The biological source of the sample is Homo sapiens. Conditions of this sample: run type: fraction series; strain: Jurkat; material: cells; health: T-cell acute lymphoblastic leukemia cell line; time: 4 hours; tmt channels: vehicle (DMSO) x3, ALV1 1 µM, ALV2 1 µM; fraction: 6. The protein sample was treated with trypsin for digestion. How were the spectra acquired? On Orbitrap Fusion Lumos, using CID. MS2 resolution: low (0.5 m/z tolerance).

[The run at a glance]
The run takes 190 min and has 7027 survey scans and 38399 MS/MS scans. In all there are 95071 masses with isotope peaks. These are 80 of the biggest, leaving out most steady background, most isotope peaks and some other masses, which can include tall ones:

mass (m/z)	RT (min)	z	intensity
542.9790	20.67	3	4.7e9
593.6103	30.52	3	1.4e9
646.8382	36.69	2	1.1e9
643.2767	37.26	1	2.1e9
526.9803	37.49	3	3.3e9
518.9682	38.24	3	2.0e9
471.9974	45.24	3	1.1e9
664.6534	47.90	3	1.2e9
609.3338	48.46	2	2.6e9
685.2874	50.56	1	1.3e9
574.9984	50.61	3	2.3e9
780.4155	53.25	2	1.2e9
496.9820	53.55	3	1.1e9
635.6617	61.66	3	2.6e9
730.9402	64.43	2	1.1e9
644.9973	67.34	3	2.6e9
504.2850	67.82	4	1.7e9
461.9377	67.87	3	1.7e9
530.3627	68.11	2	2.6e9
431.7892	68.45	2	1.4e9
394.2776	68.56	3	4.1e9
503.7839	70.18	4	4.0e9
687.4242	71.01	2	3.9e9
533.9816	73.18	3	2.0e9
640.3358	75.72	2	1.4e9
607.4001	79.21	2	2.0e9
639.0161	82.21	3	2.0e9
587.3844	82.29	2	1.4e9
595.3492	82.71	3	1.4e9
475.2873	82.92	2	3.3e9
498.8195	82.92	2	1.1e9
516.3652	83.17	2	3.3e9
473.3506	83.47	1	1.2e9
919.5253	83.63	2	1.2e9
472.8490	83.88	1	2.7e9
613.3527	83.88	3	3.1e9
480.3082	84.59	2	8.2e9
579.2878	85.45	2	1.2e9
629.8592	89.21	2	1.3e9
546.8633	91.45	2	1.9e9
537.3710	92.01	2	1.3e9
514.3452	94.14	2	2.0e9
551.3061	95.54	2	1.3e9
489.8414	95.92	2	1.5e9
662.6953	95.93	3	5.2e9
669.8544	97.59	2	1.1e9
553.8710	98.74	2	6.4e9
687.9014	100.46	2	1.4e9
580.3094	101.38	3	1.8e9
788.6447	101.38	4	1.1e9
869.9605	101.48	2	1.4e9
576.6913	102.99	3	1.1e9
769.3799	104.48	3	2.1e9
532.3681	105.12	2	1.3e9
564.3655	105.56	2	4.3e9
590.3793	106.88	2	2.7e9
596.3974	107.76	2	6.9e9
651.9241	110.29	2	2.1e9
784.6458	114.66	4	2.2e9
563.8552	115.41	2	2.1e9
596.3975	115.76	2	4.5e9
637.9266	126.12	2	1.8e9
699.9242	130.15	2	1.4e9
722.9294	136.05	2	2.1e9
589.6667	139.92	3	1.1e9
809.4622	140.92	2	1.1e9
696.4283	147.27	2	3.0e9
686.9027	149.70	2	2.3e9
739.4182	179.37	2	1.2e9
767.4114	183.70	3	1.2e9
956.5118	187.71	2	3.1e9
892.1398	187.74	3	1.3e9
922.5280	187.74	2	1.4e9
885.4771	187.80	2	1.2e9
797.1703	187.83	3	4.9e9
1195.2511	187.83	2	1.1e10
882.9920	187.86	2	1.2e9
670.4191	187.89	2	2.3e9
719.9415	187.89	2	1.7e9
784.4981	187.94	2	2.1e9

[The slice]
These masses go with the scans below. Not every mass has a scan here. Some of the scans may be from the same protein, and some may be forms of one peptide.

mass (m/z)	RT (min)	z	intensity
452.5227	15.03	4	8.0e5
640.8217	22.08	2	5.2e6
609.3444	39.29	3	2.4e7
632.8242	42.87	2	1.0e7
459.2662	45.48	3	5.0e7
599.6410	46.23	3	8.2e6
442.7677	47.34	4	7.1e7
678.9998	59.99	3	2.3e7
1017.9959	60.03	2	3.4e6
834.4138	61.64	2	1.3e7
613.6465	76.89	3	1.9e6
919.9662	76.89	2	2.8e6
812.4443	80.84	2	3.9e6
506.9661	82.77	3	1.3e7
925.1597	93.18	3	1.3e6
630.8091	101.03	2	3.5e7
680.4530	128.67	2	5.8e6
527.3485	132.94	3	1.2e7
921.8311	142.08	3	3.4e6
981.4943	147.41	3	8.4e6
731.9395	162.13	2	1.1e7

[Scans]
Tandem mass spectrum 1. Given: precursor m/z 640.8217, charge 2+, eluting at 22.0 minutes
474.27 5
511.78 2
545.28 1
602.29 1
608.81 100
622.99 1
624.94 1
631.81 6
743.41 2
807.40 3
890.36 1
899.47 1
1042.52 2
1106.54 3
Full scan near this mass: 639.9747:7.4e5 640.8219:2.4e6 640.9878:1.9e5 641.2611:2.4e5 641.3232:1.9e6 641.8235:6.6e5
Assignment: [TMT6plex]-EDVM[Oxidation]GITDR (0.90)
Annotated peaks:
prec-H2O++: 631.81
b2: 474.27
b8: 1106.54
y7: 807.40
a3: 545.28
b6: 890.36

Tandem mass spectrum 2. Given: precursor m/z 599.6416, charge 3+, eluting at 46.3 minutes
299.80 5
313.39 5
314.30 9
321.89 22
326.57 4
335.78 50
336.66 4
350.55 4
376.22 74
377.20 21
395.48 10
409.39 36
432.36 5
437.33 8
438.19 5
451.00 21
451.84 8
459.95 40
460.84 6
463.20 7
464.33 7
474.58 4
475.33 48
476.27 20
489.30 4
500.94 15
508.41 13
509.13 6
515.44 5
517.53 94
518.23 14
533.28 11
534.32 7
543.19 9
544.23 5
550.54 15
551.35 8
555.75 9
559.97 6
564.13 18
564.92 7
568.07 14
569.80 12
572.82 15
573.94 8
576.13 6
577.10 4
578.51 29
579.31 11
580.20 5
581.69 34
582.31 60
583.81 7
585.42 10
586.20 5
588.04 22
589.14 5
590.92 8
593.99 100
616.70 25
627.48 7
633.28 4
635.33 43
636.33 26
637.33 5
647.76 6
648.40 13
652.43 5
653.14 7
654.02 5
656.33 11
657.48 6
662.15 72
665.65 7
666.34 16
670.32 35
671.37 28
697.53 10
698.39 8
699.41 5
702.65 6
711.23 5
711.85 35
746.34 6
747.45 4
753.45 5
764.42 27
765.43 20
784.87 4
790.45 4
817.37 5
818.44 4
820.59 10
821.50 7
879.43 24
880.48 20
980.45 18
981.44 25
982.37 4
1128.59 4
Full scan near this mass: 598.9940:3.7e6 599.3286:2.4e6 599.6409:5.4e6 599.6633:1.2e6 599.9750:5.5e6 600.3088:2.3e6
Assignment: [TMT6plex]-AMTHFTDEC[Carbamidomethyl]VK[TMT6plex] (0.99)
Annotated peaks:
prec-H2O+++: 593.99
b7++: 517.53
y1: 376.22
b9++: 662.15
b4++: 335.78
y2: 475.33
y3: 635.33
b6++: 459.95
b5++: 409.39
b4: 670.32
b8++: 581.69
y4: 764.42
y5: 879.43
y1 M+1: 377.20
y2 M+1: 476.27
y6: 980.45
y7++: 564.13
b8-H2O++: 572.82
b7-H2O++: 508.41
b3: 533.28
y4-H2O: 746.34
b5: 817.37
b2: 432.36

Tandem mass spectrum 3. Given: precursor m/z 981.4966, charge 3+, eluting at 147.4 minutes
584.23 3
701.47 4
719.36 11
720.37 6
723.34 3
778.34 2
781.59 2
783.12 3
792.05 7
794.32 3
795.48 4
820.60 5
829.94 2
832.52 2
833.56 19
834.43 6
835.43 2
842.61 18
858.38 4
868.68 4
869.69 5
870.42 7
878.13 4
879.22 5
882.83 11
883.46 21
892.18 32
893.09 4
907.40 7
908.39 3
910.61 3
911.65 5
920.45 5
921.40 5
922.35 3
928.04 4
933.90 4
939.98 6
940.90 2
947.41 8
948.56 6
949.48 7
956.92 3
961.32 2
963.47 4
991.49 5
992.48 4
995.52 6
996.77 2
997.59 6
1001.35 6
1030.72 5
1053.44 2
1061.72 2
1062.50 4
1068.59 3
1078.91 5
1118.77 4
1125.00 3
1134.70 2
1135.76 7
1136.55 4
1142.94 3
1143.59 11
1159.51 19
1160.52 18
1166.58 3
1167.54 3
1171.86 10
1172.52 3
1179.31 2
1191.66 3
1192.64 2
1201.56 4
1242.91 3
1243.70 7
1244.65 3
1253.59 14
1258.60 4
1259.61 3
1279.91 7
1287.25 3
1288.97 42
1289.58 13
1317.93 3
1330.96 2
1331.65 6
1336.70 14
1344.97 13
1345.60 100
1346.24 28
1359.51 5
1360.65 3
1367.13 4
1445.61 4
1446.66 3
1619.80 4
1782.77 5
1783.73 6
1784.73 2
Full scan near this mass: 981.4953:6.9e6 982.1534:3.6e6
Assignment: unknown

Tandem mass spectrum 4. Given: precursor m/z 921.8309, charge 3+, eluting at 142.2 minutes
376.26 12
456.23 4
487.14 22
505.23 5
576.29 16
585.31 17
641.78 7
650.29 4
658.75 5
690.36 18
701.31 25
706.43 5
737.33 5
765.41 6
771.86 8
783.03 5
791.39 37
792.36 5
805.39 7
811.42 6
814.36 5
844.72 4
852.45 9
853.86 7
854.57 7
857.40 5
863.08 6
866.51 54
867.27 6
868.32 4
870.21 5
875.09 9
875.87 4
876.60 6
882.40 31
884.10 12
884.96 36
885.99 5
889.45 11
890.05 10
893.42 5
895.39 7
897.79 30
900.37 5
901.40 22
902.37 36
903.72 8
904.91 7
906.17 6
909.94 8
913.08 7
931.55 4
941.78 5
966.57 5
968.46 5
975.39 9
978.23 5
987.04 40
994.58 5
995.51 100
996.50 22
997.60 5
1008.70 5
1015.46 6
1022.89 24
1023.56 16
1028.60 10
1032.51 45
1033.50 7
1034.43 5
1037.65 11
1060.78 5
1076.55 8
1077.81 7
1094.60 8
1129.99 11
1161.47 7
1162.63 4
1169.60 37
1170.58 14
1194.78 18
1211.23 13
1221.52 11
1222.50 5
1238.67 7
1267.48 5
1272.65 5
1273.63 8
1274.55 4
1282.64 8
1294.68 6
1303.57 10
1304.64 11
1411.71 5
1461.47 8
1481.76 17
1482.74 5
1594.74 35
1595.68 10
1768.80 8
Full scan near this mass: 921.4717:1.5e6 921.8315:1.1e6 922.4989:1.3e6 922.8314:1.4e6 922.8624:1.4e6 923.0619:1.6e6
Assignment: [TMT6plex]-LVSD[Dehydrated]GQALPEMEIHLQTNAEK[TMT6plex] (0.40); [TMT6plex]-LVS[Dehydrated]DGQALPEMEIHLQTNAEK[TMT6plex] (0.25)
These differ only in where the modification sits.
Annotated peaks for the leading candidate:
b8: 995.51
b14++: 866.51
y7: 1032.51
b16++: 987.04
y8: 1169.60
y5: 791.39
y6-NH3: 902.37
y13++: 884.96
b13: 1594.74
b7: 882.40
b8 M+1: 996.50
y6-H2O: 901.40
y4: 690.36
b20++: 1194.78
b12: 1481.76
y8++: 585.31
y3: 576.29
y8 M+1: 1170.58
y20++: 1211.23
y1: 376.26
b17++: 1037.65
b10: 1221.52
b19++: 1129.99
b17-H2O++: 1028.60
b13 M+1: 1595.68
b18++: 1094.60
y9: 1282.64
y11++: 771.86
y13: 1768.80
y9++: 641.78
y19++: 1161.47
y7 M+1: 1033.50
y7-NH3: 1015.46
b6: 811.42
y5 M+1: 792.36
b14-H2O++: 857.40
y2: 505.23
b10 M+1: 1222.50
b12 M+1: 1482.74
y10: 1411.71
y10++: 706.43

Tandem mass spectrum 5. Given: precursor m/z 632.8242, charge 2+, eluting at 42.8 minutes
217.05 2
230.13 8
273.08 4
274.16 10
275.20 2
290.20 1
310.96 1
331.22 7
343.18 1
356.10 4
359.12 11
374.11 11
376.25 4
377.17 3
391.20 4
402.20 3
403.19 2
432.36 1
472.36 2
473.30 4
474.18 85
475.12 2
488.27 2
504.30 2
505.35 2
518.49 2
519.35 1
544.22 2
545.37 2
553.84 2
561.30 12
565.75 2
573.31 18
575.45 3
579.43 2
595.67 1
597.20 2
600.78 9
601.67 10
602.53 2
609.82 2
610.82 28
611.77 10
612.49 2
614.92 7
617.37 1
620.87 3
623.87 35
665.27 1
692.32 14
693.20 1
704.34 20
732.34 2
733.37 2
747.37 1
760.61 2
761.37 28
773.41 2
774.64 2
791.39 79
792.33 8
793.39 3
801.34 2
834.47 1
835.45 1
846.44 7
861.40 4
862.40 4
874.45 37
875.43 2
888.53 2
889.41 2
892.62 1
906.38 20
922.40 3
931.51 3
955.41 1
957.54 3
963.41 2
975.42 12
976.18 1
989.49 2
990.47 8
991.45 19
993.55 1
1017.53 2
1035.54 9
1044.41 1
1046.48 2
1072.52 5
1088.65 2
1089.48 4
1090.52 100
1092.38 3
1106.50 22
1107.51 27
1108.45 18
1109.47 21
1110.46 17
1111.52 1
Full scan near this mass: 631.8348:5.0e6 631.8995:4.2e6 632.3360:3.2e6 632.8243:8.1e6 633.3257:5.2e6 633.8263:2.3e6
Relative to scan 1, the neutral mass is about 15.99 Da lighter. Shared peaks include scan 1's b2. Shifted by that mass: that scan's b6 to 874.45, b8 to 1090.52, y7 to 791.39.
Assignment: [TMT6plex]-EDVMGITDR (0.99)
Annotated peaks:
b8: 1090.52
b2: 474.18
y7: 791.39
b6: 874.45
prec-H2O++: 623.87
b5: 761.37
y8: 906.38
b4: 704.34
b3: 573.31
y6: 692.32
y5: 561.30
b7: 975.42
b1: 359.12
y3-NH3: 374.11
y7 M+1: 792.33
a6: 846.44
a1: 331.22
b8-H2O: 1072.52
y3: 391.20
y2-NH3: 273.08
b7-H2O: 957.54
y4: 504.30
y8-NH3: 889.41
y5-NH3: 544.22
y7-H2O: 773.41
b6 M+1: 875.43
b2 M+1: 475.12
y6 M+1: 693.20

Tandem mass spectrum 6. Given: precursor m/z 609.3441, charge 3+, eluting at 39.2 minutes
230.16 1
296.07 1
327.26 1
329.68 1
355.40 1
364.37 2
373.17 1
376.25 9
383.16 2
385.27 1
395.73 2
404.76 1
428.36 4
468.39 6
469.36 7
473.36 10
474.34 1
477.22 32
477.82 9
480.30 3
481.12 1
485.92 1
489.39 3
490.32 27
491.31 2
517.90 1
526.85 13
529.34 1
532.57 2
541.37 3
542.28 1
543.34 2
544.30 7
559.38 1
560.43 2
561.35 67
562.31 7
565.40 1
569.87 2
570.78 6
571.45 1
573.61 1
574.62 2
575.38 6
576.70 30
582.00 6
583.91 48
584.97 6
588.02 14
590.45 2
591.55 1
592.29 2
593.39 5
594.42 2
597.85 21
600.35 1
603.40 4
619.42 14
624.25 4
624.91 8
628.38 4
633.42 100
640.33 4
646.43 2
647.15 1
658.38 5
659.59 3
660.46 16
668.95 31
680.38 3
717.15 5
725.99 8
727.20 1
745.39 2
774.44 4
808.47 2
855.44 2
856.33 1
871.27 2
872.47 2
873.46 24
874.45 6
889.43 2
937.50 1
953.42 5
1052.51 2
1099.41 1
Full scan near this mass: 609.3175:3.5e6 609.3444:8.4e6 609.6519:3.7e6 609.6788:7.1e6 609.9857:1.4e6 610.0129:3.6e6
Assignment: [TMT6plex]-IHISQEDNVANK[TMT6plex] (0.99)
Annotated peaks:
b9++: 633.42
y3: 561.35
b8++: 583.91
b10++: 668.95
y2: 490.32
y4: 660.46
b7++: 526.85
y2-NH3: 473.36
y1: 376.25
b11++: 725.99
b6++: 469.36
y3-NH3: 544.30
y3 M+1: 562.31
b3: 593.39
y5: 774.44
b2: 480.30
b4: 680.38
y2 M+1: 491.31
b3 M+1: 594.42
y3-H2O: 543.34
b2 M+1: 481.12
y2-NH3 M+1: 474.34

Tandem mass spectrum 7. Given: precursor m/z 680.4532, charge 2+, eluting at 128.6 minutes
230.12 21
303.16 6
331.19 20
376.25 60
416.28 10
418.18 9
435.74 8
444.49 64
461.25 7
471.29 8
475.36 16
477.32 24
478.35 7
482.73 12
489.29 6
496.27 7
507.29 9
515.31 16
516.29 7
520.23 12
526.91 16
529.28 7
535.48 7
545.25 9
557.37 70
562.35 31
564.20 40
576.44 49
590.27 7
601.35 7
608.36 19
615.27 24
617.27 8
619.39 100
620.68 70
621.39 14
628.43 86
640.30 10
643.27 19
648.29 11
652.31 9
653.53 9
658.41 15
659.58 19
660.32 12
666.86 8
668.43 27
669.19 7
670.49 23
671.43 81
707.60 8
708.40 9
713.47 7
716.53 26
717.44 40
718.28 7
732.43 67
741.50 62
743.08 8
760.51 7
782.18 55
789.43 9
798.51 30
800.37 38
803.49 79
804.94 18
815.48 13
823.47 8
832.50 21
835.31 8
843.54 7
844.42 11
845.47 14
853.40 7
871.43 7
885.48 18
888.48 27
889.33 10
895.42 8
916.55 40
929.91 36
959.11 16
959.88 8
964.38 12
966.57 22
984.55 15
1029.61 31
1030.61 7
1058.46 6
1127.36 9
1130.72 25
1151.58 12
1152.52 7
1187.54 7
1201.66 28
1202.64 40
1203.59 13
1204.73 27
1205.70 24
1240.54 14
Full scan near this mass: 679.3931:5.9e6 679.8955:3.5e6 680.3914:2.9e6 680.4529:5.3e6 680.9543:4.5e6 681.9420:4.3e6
Assignment: [TMT6plex]-TLLALGSVK[TMT6plex] (0.99)
Annotated peaks:
y4: 619.39
b4: 628.43
prec-H2O++: 671.43
y6: 803.49
b3: 557.37
y5: 732.43
b5: 741.50
y1: 376.25
y7: 916.55
y3: 562.35
y8: 1029.61
b6: 798.51
b8-H2O: 966.57
b1: 331.19
b7: 885.48
y2: 475.36
y8++: 515.31
b8: 984.55
a2: 416.28
y8 M+1: 1030.61
a3: 529.28
a5: 713.47
y4-H2O: 601.35
a1: 303.16

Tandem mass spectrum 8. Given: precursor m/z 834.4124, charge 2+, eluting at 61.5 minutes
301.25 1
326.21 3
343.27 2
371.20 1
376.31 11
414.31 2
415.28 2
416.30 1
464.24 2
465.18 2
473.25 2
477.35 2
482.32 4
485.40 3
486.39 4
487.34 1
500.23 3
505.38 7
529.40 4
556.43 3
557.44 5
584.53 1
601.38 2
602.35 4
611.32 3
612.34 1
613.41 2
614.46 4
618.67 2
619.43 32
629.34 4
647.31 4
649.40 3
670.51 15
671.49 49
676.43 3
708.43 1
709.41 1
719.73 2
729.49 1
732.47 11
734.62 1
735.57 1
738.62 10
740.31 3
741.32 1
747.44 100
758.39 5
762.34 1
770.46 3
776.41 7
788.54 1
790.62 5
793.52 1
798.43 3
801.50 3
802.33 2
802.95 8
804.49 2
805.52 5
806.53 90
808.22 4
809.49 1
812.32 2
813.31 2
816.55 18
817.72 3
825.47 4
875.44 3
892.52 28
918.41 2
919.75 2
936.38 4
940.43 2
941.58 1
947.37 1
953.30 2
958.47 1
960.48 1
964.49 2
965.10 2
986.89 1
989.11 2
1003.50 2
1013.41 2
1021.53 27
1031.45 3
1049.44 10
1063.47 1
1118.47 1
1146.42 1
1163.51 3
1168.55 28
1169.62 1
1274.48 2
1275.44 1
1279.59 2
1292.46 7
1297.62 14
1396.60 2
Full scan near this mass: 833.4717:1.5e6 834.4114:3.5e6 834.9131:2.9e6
Assignment: SSPVEFEC[Carbamidomethyl]INEK[TMT6plex] (0.99)
Annotated peaks:
y10++: 747.44
y3: 619.43
y5: 892.52
y7: 1168.55
y6: 1021.53
y8: 1297.62
y1: 376.31
y4: 732.47
y10-H2O++: 738.62
b9: 1049.44
b11: 1292.46
b7: 776.41
y2: 505.38
b7-H2O: 758.39
y3-NH3: 602.35
b6-H2O: 629.34
b8: 936.38
b5-H2O: 482.32
b6: 647.31
prec-H2O++: 825.47
b9-H2O: 1031.45
b5: 500.23
b10: 1163.51
y5-NH3: 875.44
y8++: 649.40
y7 M+1: 1169.62

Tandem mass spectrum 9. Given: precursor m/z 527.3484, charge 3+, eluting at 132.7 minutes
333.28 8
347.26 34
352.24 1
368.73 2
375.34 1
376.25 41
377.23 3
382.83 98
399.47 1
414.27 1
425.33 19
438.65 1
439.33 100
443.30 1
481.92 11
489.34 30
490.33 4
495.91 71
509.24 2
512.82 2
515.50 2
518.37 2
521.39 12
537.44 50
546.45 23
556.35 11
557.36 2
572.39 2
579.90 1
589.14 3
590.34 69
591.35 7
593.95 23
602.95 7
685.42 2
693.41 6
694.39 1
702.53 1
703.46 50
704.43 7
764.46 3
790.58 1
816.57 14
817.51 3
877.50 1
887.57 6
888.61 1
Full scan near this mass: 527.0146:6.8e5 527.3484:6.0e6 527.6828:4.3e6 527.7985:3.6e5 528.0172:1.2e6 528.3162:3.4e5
Assignment: [TMT6plex]-VNIHAIITLK[TMT6plex] (0.99)
Annotated peaks:
b6++: 439.33
b5++: 382.83
b7++: 495.91
y3: 590.34
b8-H2O++: 537.44
y4: 703.46
y1: 376.25
b4++: 347.26
y2: 489.34
b9-H2O++: 593.95
b8++: 546.45
b2-H2O: 425.33
y5: 816.57
prec-H2O+++: 521.39
b3: 556.35
y3 M+1: 591.35
y4 M+1: 704.43
b9++: 602.95
b4: 693.41
y6: 887.57
y2 M+1: 490.33
y1 M+1: 377.23
y5 M+1: 817.51
b5: 764.46
y7++: 512.82
b3 M+1: 557.36
b6: 877.50
b4 M+1: 694.39
y6 M+1: 888.61

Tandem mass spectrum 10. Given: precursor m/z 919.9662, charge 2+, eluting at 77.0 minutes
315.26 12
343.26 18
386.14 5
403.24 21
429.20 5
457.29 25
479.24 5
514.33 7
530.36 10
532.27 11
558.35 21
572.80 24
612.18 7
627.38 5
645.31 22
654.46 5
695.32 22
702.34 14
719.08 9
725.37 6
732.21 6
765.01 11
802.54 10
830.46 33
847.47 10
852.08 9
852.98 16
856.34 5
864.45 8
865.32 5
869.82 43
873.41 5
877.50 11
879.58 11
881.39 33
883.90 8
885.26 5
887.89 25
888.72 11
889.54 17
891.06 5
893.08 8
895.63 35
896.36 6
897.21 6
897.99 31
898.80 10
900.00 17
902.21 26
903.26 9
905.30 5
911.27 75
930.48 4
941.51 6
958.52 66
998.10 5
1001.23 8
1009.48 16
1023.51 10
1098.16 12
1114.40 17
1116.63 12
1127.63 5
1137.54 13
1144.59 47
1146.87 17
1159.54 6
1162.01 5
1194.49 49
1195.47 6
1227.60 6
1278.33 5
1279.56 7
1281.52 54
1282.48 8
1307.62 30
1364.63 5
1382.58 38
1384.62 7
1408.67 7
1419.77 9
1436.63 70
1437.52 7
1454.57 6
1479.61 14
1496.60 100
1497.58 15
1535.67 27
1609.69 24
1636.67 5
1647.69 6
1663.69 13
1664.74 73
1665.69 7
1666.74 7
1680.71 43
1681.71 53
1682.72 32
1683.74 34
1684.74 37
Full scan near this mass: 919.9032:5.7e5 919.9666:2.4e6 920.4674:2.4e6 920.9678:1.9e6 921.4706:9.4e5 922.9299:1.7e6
Assignment: [TMT6plex]-LNTSGQQWYEVER (0.99)
Annotated peaks:
y12: 1496.60
prec-H2O++: 911.27
b12: 1664.74
b10: 1436.63
b7: 958.52
y10: 1281.52
y9: 1194.49
b8: 1144.59
y11: 1382.58
y6: 881.39
b6: 830.46
b9: 1307.62
b11: 1535.67
b2: 457.29
y5: 695.32
b4: 645.31
y3: 403.24
b3: 558.35
b1: 343.26
y7: 1009.48
y12 M+1: 1497.58
b5: 702.34
y12-NH3: 1479.61
y8: 1137.54
a1: 315.26
y4: 532.27
a3: 530.36
y10 M+1: 1282.48
b10 M+1: 1437.52
a10: 1408.67
y4-H2O: 514.33
b12 M+1: 1665.69
a9: 1279.56
b12-NH3: 1647.69
b7-NH3: 941.51
y9 M+1: 1195.47
b4-H2O: 627.38
b8-NH3: 1127.63
a2: 429.20
a12: 1636.67
y3-NH3: 386.14
y11-H2O: 1364.63
a7: 930.48

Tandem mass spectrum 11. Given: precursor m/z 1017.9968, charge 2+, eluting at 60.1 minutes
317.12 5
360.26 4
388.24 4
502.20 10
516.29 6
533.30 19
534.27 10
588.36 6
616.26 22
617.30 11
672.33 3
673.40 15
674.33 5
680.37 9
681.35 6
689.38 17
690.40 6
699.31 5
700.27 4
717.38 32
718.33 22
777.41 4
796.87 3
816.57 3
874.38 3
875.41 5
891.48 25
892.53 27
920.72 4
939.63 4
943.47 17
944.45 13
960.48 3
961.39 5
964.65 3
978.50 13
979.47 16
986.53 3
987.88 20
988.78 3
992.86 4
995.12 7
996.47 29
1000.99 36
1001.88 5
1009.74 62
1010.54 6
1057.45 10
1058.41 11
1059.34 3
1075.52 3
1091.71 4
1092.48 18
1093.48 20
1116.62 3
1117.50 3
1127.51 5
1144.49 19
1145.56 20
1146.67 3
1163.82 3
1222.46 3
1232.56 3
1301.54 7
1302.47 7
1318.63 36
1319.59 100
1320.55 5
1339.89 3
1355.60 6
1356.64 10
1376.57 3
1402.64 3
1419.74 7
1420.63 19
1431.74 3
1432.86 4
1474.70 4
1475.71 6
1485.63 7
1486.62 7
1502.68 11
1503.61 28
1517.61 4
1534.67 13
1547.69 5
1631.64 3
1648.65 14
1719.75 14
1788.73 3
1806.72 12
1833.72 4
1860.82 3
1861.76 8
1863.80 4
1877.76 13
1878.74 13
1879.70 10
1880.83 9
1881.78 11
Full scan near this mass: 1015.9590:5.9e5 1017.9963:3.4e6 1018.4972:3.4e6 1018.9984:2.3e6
Assignment: [TMT6plex]-SANNTPENSPNFPNFR (0.99)
Annotated peaks:
y11: 1318.63
b5: 717.38
y7: 891.48
b4: 616.26
b9: 1144.49
y4: 533.30
y9: 1092.48
b7: 943.47
a5: 689.38
y8: 978.50
b7 M+1: 944.45
b12: 1502.68
b4 M+1: 617.30
b3: 502.20
b8: 1057.45
y5: 680.37
b12-NH3: 1485.63
y12: 1419.74
b12-NH3 M+1: 1486.62
y11-NH3: 1301.54
y4-NH3: 516.29
b11: 1355.60
a4: 588.36
b5-H2O: 699.31
b9-NH3: 1127.51
b1: 317.12
y8-NH3: 961.39
a2: 360.26
a12: 1474.70
b2: 388.24
y6-NH3: 777.41
y12-NH3: 1402.64
y7-NH3: 874.38
b15: 1860.82
y8-H2O: 960.48
y9-NH3: 1075.52
a9: 1116.62

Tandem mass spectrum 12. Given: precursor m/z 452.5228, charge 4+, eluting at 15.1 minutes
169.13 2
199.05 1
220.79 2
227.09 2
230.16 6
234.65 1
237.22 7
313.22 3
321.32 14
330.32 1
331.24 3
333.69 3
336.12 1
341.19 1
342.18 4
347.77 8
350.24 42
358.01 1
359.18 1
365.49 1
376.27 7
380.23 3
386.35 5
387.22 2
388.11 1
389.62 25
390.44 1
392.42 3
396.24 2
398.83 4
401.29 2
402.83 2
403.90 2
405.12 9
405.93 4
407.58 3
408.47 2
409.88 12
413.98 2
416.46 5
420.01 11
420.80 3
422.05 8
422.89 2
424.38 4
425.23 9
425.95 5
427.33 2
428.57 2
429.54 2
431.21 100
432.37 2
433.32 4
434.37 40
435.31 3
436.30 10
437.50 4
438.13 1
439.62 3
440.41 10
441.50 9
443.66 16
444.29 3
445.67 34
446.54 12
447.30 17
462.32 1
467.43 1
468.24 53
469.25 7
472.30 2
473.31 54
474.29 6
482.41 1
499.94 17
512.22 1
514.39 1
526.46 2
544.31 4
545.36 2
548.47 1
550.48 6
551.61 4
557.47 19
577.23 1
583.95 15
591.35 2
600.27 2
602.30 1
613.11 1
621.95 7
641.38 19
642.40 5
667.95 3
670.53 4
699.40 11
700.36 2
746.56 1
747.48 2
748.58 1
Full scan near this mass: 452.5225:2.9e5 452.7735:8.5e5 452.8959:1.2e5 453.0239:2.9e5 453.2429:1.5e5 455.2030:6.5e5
Assignment: [TMT6plex]-THPEDK[TMT6plex]PAPK[TMT6plex] (0.99)
Annotated peaks:
y2: 473.31
b2: 468.24
b8+++: 445.67
b6+++: 389.62
y4: 641.38
y6++: 557.47
y5++: 499.94
b6++: 583.95
y4++: 321.32
b5++: 405.12
b4++: 347.77
y1: 376.27
b2 M+1: 469.25
y2 M+1: 474.29
y4 M+1: 642.40
y3: 544.31
b1: 331.24
y3 M+1: 545.36

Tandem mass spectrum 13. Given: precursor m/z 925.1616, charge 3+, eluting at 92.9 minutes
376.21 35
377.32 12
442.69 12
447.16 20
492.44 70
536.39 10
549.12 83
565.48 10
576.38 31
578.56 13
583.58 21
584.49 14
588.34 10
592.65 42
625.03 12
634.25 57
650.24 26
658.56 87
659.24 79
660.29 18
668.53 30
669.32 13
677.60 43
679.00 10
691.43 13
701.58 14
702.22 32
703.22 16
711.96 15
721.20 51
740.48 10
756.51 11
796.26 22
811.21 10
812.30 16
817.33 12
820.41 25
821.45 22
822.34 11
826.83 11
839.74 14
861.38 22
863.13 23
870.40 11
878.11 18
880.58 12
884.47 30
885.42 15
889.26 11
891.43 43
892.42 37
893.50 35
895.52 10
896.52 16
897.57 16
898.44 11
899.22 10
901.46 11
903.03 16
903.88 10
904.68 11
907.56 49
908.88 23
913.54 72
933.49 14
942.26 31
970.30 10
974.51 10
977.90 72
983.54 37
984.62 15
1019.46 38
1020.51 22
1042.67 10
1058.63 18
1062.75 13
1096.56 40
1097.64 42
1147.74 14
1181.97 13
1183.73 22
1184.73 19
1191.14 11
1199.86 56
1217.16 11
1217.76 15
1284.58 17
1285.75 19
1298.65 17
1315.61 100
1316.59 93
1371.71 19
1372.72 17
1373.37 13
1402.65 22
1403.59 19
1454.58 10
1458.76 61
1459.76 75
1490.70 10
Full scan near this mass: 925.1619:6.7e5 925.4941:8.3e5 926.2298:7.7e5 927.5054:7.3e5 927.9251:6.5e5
Assignment: [TMT6plex]-LGSTAPQVLSTSSPAQQAEN[Deamidated]EAK[TMT6plex] (0.98)
Annotated peaks:
y10: 1315.61
y10 M+1: 1316.59
b5: 659.24
b18++: 977.90
b13: 1458.76
b22++: 1199.86
y6: 891.43
b9: 1096.56
y7: 1019.46
b8: 983.54
y1: 376.21
y11++: 702.22
b17++: 942.26
y3: 576.38
b7: 884.47
y5: 820.41
y11: 1402.65
y7 M+1: 1020.51
b10: 1183.73
y2: 447.16
b12: 1371.71
y11 M+1: 1403.59
b10 M+1: 1184.73
b16++: 878.11
b5 M+1: 660.29
b12 M+1: 1372.72
b8 M+1: 984.62
b7 M+1: 885.42
y4: 691.43
y1 M+1: 377.32
b4: 588.34

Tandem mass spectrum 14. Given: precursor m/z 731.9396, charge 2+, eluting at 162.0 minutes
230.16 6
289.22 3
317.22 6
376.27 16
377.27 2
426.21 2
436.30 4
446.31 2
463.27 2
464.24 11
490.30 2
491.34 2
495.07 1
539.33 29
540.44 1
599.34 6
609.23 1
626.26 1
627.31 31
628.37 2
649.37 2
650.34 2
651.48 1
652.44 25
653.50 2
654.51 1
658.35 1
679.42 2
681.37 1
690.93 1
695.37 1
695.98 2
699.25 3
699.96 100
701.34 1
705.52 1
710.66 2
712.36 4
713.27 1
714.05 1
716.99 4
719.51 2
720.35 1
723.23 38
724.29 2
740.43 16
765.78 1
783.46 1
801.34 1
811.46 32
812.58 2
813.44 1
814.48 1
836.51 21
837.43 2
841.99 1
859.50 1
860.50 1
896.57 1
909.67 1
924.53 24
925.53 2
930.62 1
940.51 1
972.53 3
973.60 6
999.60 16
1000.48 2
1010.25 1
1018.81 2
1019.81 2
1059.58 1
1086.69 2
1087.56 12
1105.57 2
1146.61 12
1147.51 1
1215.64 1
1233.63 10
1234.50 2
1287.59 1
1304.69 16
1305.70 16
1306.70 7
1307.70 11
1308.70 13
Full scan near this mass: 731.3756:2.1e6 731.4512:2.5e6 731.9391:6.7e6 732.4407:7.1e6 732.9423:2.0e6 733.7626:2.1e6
Assignment: [TMT6plex]-SFYLALYK[TMT6plex] (0.99)
Annotated peaks:
prec-H2O++: 723.23
b5: 811.46
b3: 627.31
y2: 539.33
y3: 652.44
b6: 924.53
y5: 836.51
b4: 740.43
y1: 376.27
y6: 999.60
b7: 1087.56
y7: 1146.61
b2: 464.24
a3: 599.34
b1: 317.22
a4: 712.36
a2: 436.30
a1: 289.22
b6 M+1: 925.53
y3 M+1: 653.50
y1 M+1: 377.27
b5 M+1: 812.58
y5 M+1: 837.43
y6 M+1: 1000.48
b3 M+1: 628.37
y2 M+1: 540.44
y7 M+1: 1147.51

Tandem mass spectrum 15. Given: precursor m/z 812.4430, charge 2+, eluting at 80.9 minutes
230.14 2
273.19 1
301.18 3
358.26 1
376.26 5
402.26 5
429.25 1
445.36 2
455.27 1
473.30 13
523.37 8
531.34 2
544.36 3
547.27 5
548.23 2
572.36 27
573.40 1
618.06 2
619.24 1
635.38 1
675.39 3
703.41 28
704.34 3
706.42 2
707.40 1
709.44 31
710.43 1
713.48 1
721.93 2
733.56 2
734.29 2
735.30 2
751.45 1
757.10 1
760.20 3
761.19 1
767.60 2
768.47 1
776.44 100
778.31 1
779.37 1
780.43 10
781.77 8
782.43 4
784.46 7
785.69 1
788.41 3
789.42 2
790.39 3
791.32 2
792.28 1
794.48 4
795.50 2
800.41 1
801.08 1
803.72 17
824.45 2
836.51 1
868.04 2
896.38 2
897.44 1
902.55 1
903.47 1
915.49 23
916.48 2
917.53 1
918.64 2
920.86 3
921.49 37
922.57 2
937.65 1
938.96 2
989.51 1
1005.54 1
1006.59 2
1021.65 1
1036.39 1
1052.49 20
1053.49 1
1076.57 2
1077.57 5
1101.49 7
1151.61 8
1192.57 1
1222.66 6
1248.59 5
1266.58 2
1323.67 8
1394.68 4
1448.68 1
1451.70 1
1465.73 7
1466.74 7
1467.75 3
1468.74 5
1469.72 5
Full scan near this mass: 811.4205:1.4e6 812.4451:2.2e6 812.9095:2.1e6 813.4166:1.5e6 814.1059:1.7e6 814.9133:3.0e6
Assignment: [TMT6plex]-ATAVMPDGQ[Deamidated]FK[TMT6plex] (0.98)
Annotated peaks:
y6: 921.49
y4: 709.44
b5: 703.41
b4: 572.36
b7: 915.49
y7: 1052.49
prec-H2O++: 803.72
b3: 473.30
y8: 1151.61
y2: 523.37
y10: 1323.67
b9: 1101.49
y9: 1222.66
y1: 376.26
b10: 1248.59
b2: 402.26
b6-H2O: 782.43
b1: 301.18
b5 M+1: 704.34
a4: 544.36
a5: 675.39
a3: 445.36
y6 M+1: 922.57
b7 M+1: 916.48
y7 M+1: 1053.49
y4 M+1: 710.43
b4 M+1: 573.40

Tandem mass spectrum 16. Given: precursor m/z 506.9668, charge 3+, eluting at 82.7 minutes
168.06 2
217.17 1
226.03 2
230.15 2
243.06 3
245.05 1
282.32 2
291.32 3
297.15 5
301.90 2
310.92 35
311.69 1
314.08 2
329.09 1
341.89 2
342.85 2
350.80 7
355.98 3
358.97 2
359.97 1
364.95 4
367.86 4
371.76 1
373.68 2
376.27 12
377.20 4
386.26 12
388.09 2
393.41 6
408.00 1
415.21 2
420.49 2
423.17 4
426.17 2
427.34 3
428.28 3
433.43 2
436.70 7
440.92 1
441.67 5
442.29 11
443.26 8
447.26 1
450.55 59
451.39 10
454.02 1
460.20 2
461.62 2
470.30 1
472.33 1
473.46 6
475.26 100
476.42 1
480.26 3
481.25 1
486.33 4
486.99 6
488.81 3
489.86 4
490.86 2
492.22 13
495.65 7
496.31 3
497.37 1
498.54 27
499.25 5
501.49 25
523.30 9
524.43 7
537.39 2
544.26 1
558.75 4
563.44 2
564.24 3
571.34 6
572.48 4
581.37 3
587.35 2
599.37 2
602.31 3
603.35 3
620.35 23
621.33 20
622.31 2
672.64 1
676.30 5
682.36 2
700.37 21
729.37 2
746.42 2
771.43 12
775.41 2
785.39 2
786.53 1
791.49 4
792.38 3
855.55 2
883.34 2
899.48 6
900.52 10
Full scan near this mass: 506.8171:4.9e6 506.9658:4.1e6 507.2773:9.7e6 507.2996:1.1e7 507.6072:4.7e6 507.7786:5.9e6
Assignment: [TMT6plex]-LHTFGNPFK[TMT6plex] (0.99)
Annotated peaks:
b6++: 450.55
y3++: 310.92
b7++: 498.54
y3: 620.35
y1: 376.27
y2: 523.30
b6: 899.48
y4++: 367.86
y5: 791.49
y1 M+1: 377.20
b2: 480.26
y5 M+1: 792.38
b3: 581.37
b5: 785.39
b2 M+1: 481.25

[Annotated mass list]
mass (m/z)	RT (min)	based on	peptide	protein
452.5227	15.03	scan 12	[TMT6plex]-THPEDK[TMT6plex]PAPK[TMT6plex]	XRN2
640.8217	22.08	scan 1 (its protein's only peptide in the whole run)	[TMT6plex]-EDVM[Oxidation]GITDR	TRIM4 (rests on one peptide)
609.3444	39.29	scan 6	[TMT6plex]-IHISQEDNVANK[TMT6plex]	BAZ1A
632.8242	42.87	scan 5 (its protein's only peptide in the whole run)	[TMT6plex]-EDVMGITDR	TRIM4 (rests on one peptide)
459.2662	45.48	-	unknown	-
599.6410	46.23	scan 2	[TMT6plex]-AMTHFTDEC[Carbamidomethyl]VK[TMT6plex]	TBK1
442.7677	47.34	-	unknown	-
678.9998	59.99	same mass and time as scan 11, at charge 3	[TMT6plex]-SANNTPENSPNFPNFR	BAZ1A
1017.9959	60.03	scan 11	[TMT6plex]-SANNTPENSPNFPNFR	BAZ1A
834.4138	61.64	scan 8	SSPVEFEC[Carbamidomethyl]INEK[TMT6plex]	CPNE3
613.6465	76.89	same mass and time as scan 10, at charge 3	[TMT6plex]-LNTSGQQWYEVER	CPNE3
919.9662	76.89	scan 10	[TMT6plex]-LNTSGQQWYEVER	CPNE3
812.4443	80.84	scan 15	[TMT6plex]-ATAVMPDGQ[Deamidated]FK[TMT6plex]	PRDX1
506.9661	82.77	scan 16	[TMT6plex]-LHTFGNPFK[TMT6plex]	INTS6 (or a close relative)
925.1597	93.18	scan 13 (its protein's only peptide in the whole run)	[TMT6plex]-LGSTAPQVLSTSSPAQQAEN[Deamidated]EAK[TMT6plex]	NSFL1C (rests on one peptide)
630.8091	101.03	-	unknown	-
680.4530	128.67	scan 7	[TMT6plex]-TLLALGSVK[TMT6plex]	ICE2
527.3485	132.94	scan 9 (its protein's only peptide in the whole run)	[TMT6plex]-VNIHAIITLK[TMT6plex]	LRRC40 (rests on one peptide)
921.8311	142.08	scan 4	[TMT6plex]-LVSD[Dehydrated]GQALPEMEIHLQTNAEK[TMT6plex] (only a guess)	TRAP1, if the peptide is right
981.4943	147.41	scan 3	unknown	-
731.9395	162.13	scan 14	[TMT6plex]-SFYLALYK[TMT6plex]	TCF25

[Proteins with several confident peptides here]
- Scans 6 and 11: 2 peptides of Bromodomain adjacent to zinc finger domain protein 1A (BAZ1A, Q9NRL2). These scans cover residues 283-294 and 1363-1378 of its 1556 residues.
- Scans 8 and 10: 2 peptides of Copine-3 (CPNE3, O75131). These scans cover residues 35-47 and 242-253 of its 537 residues.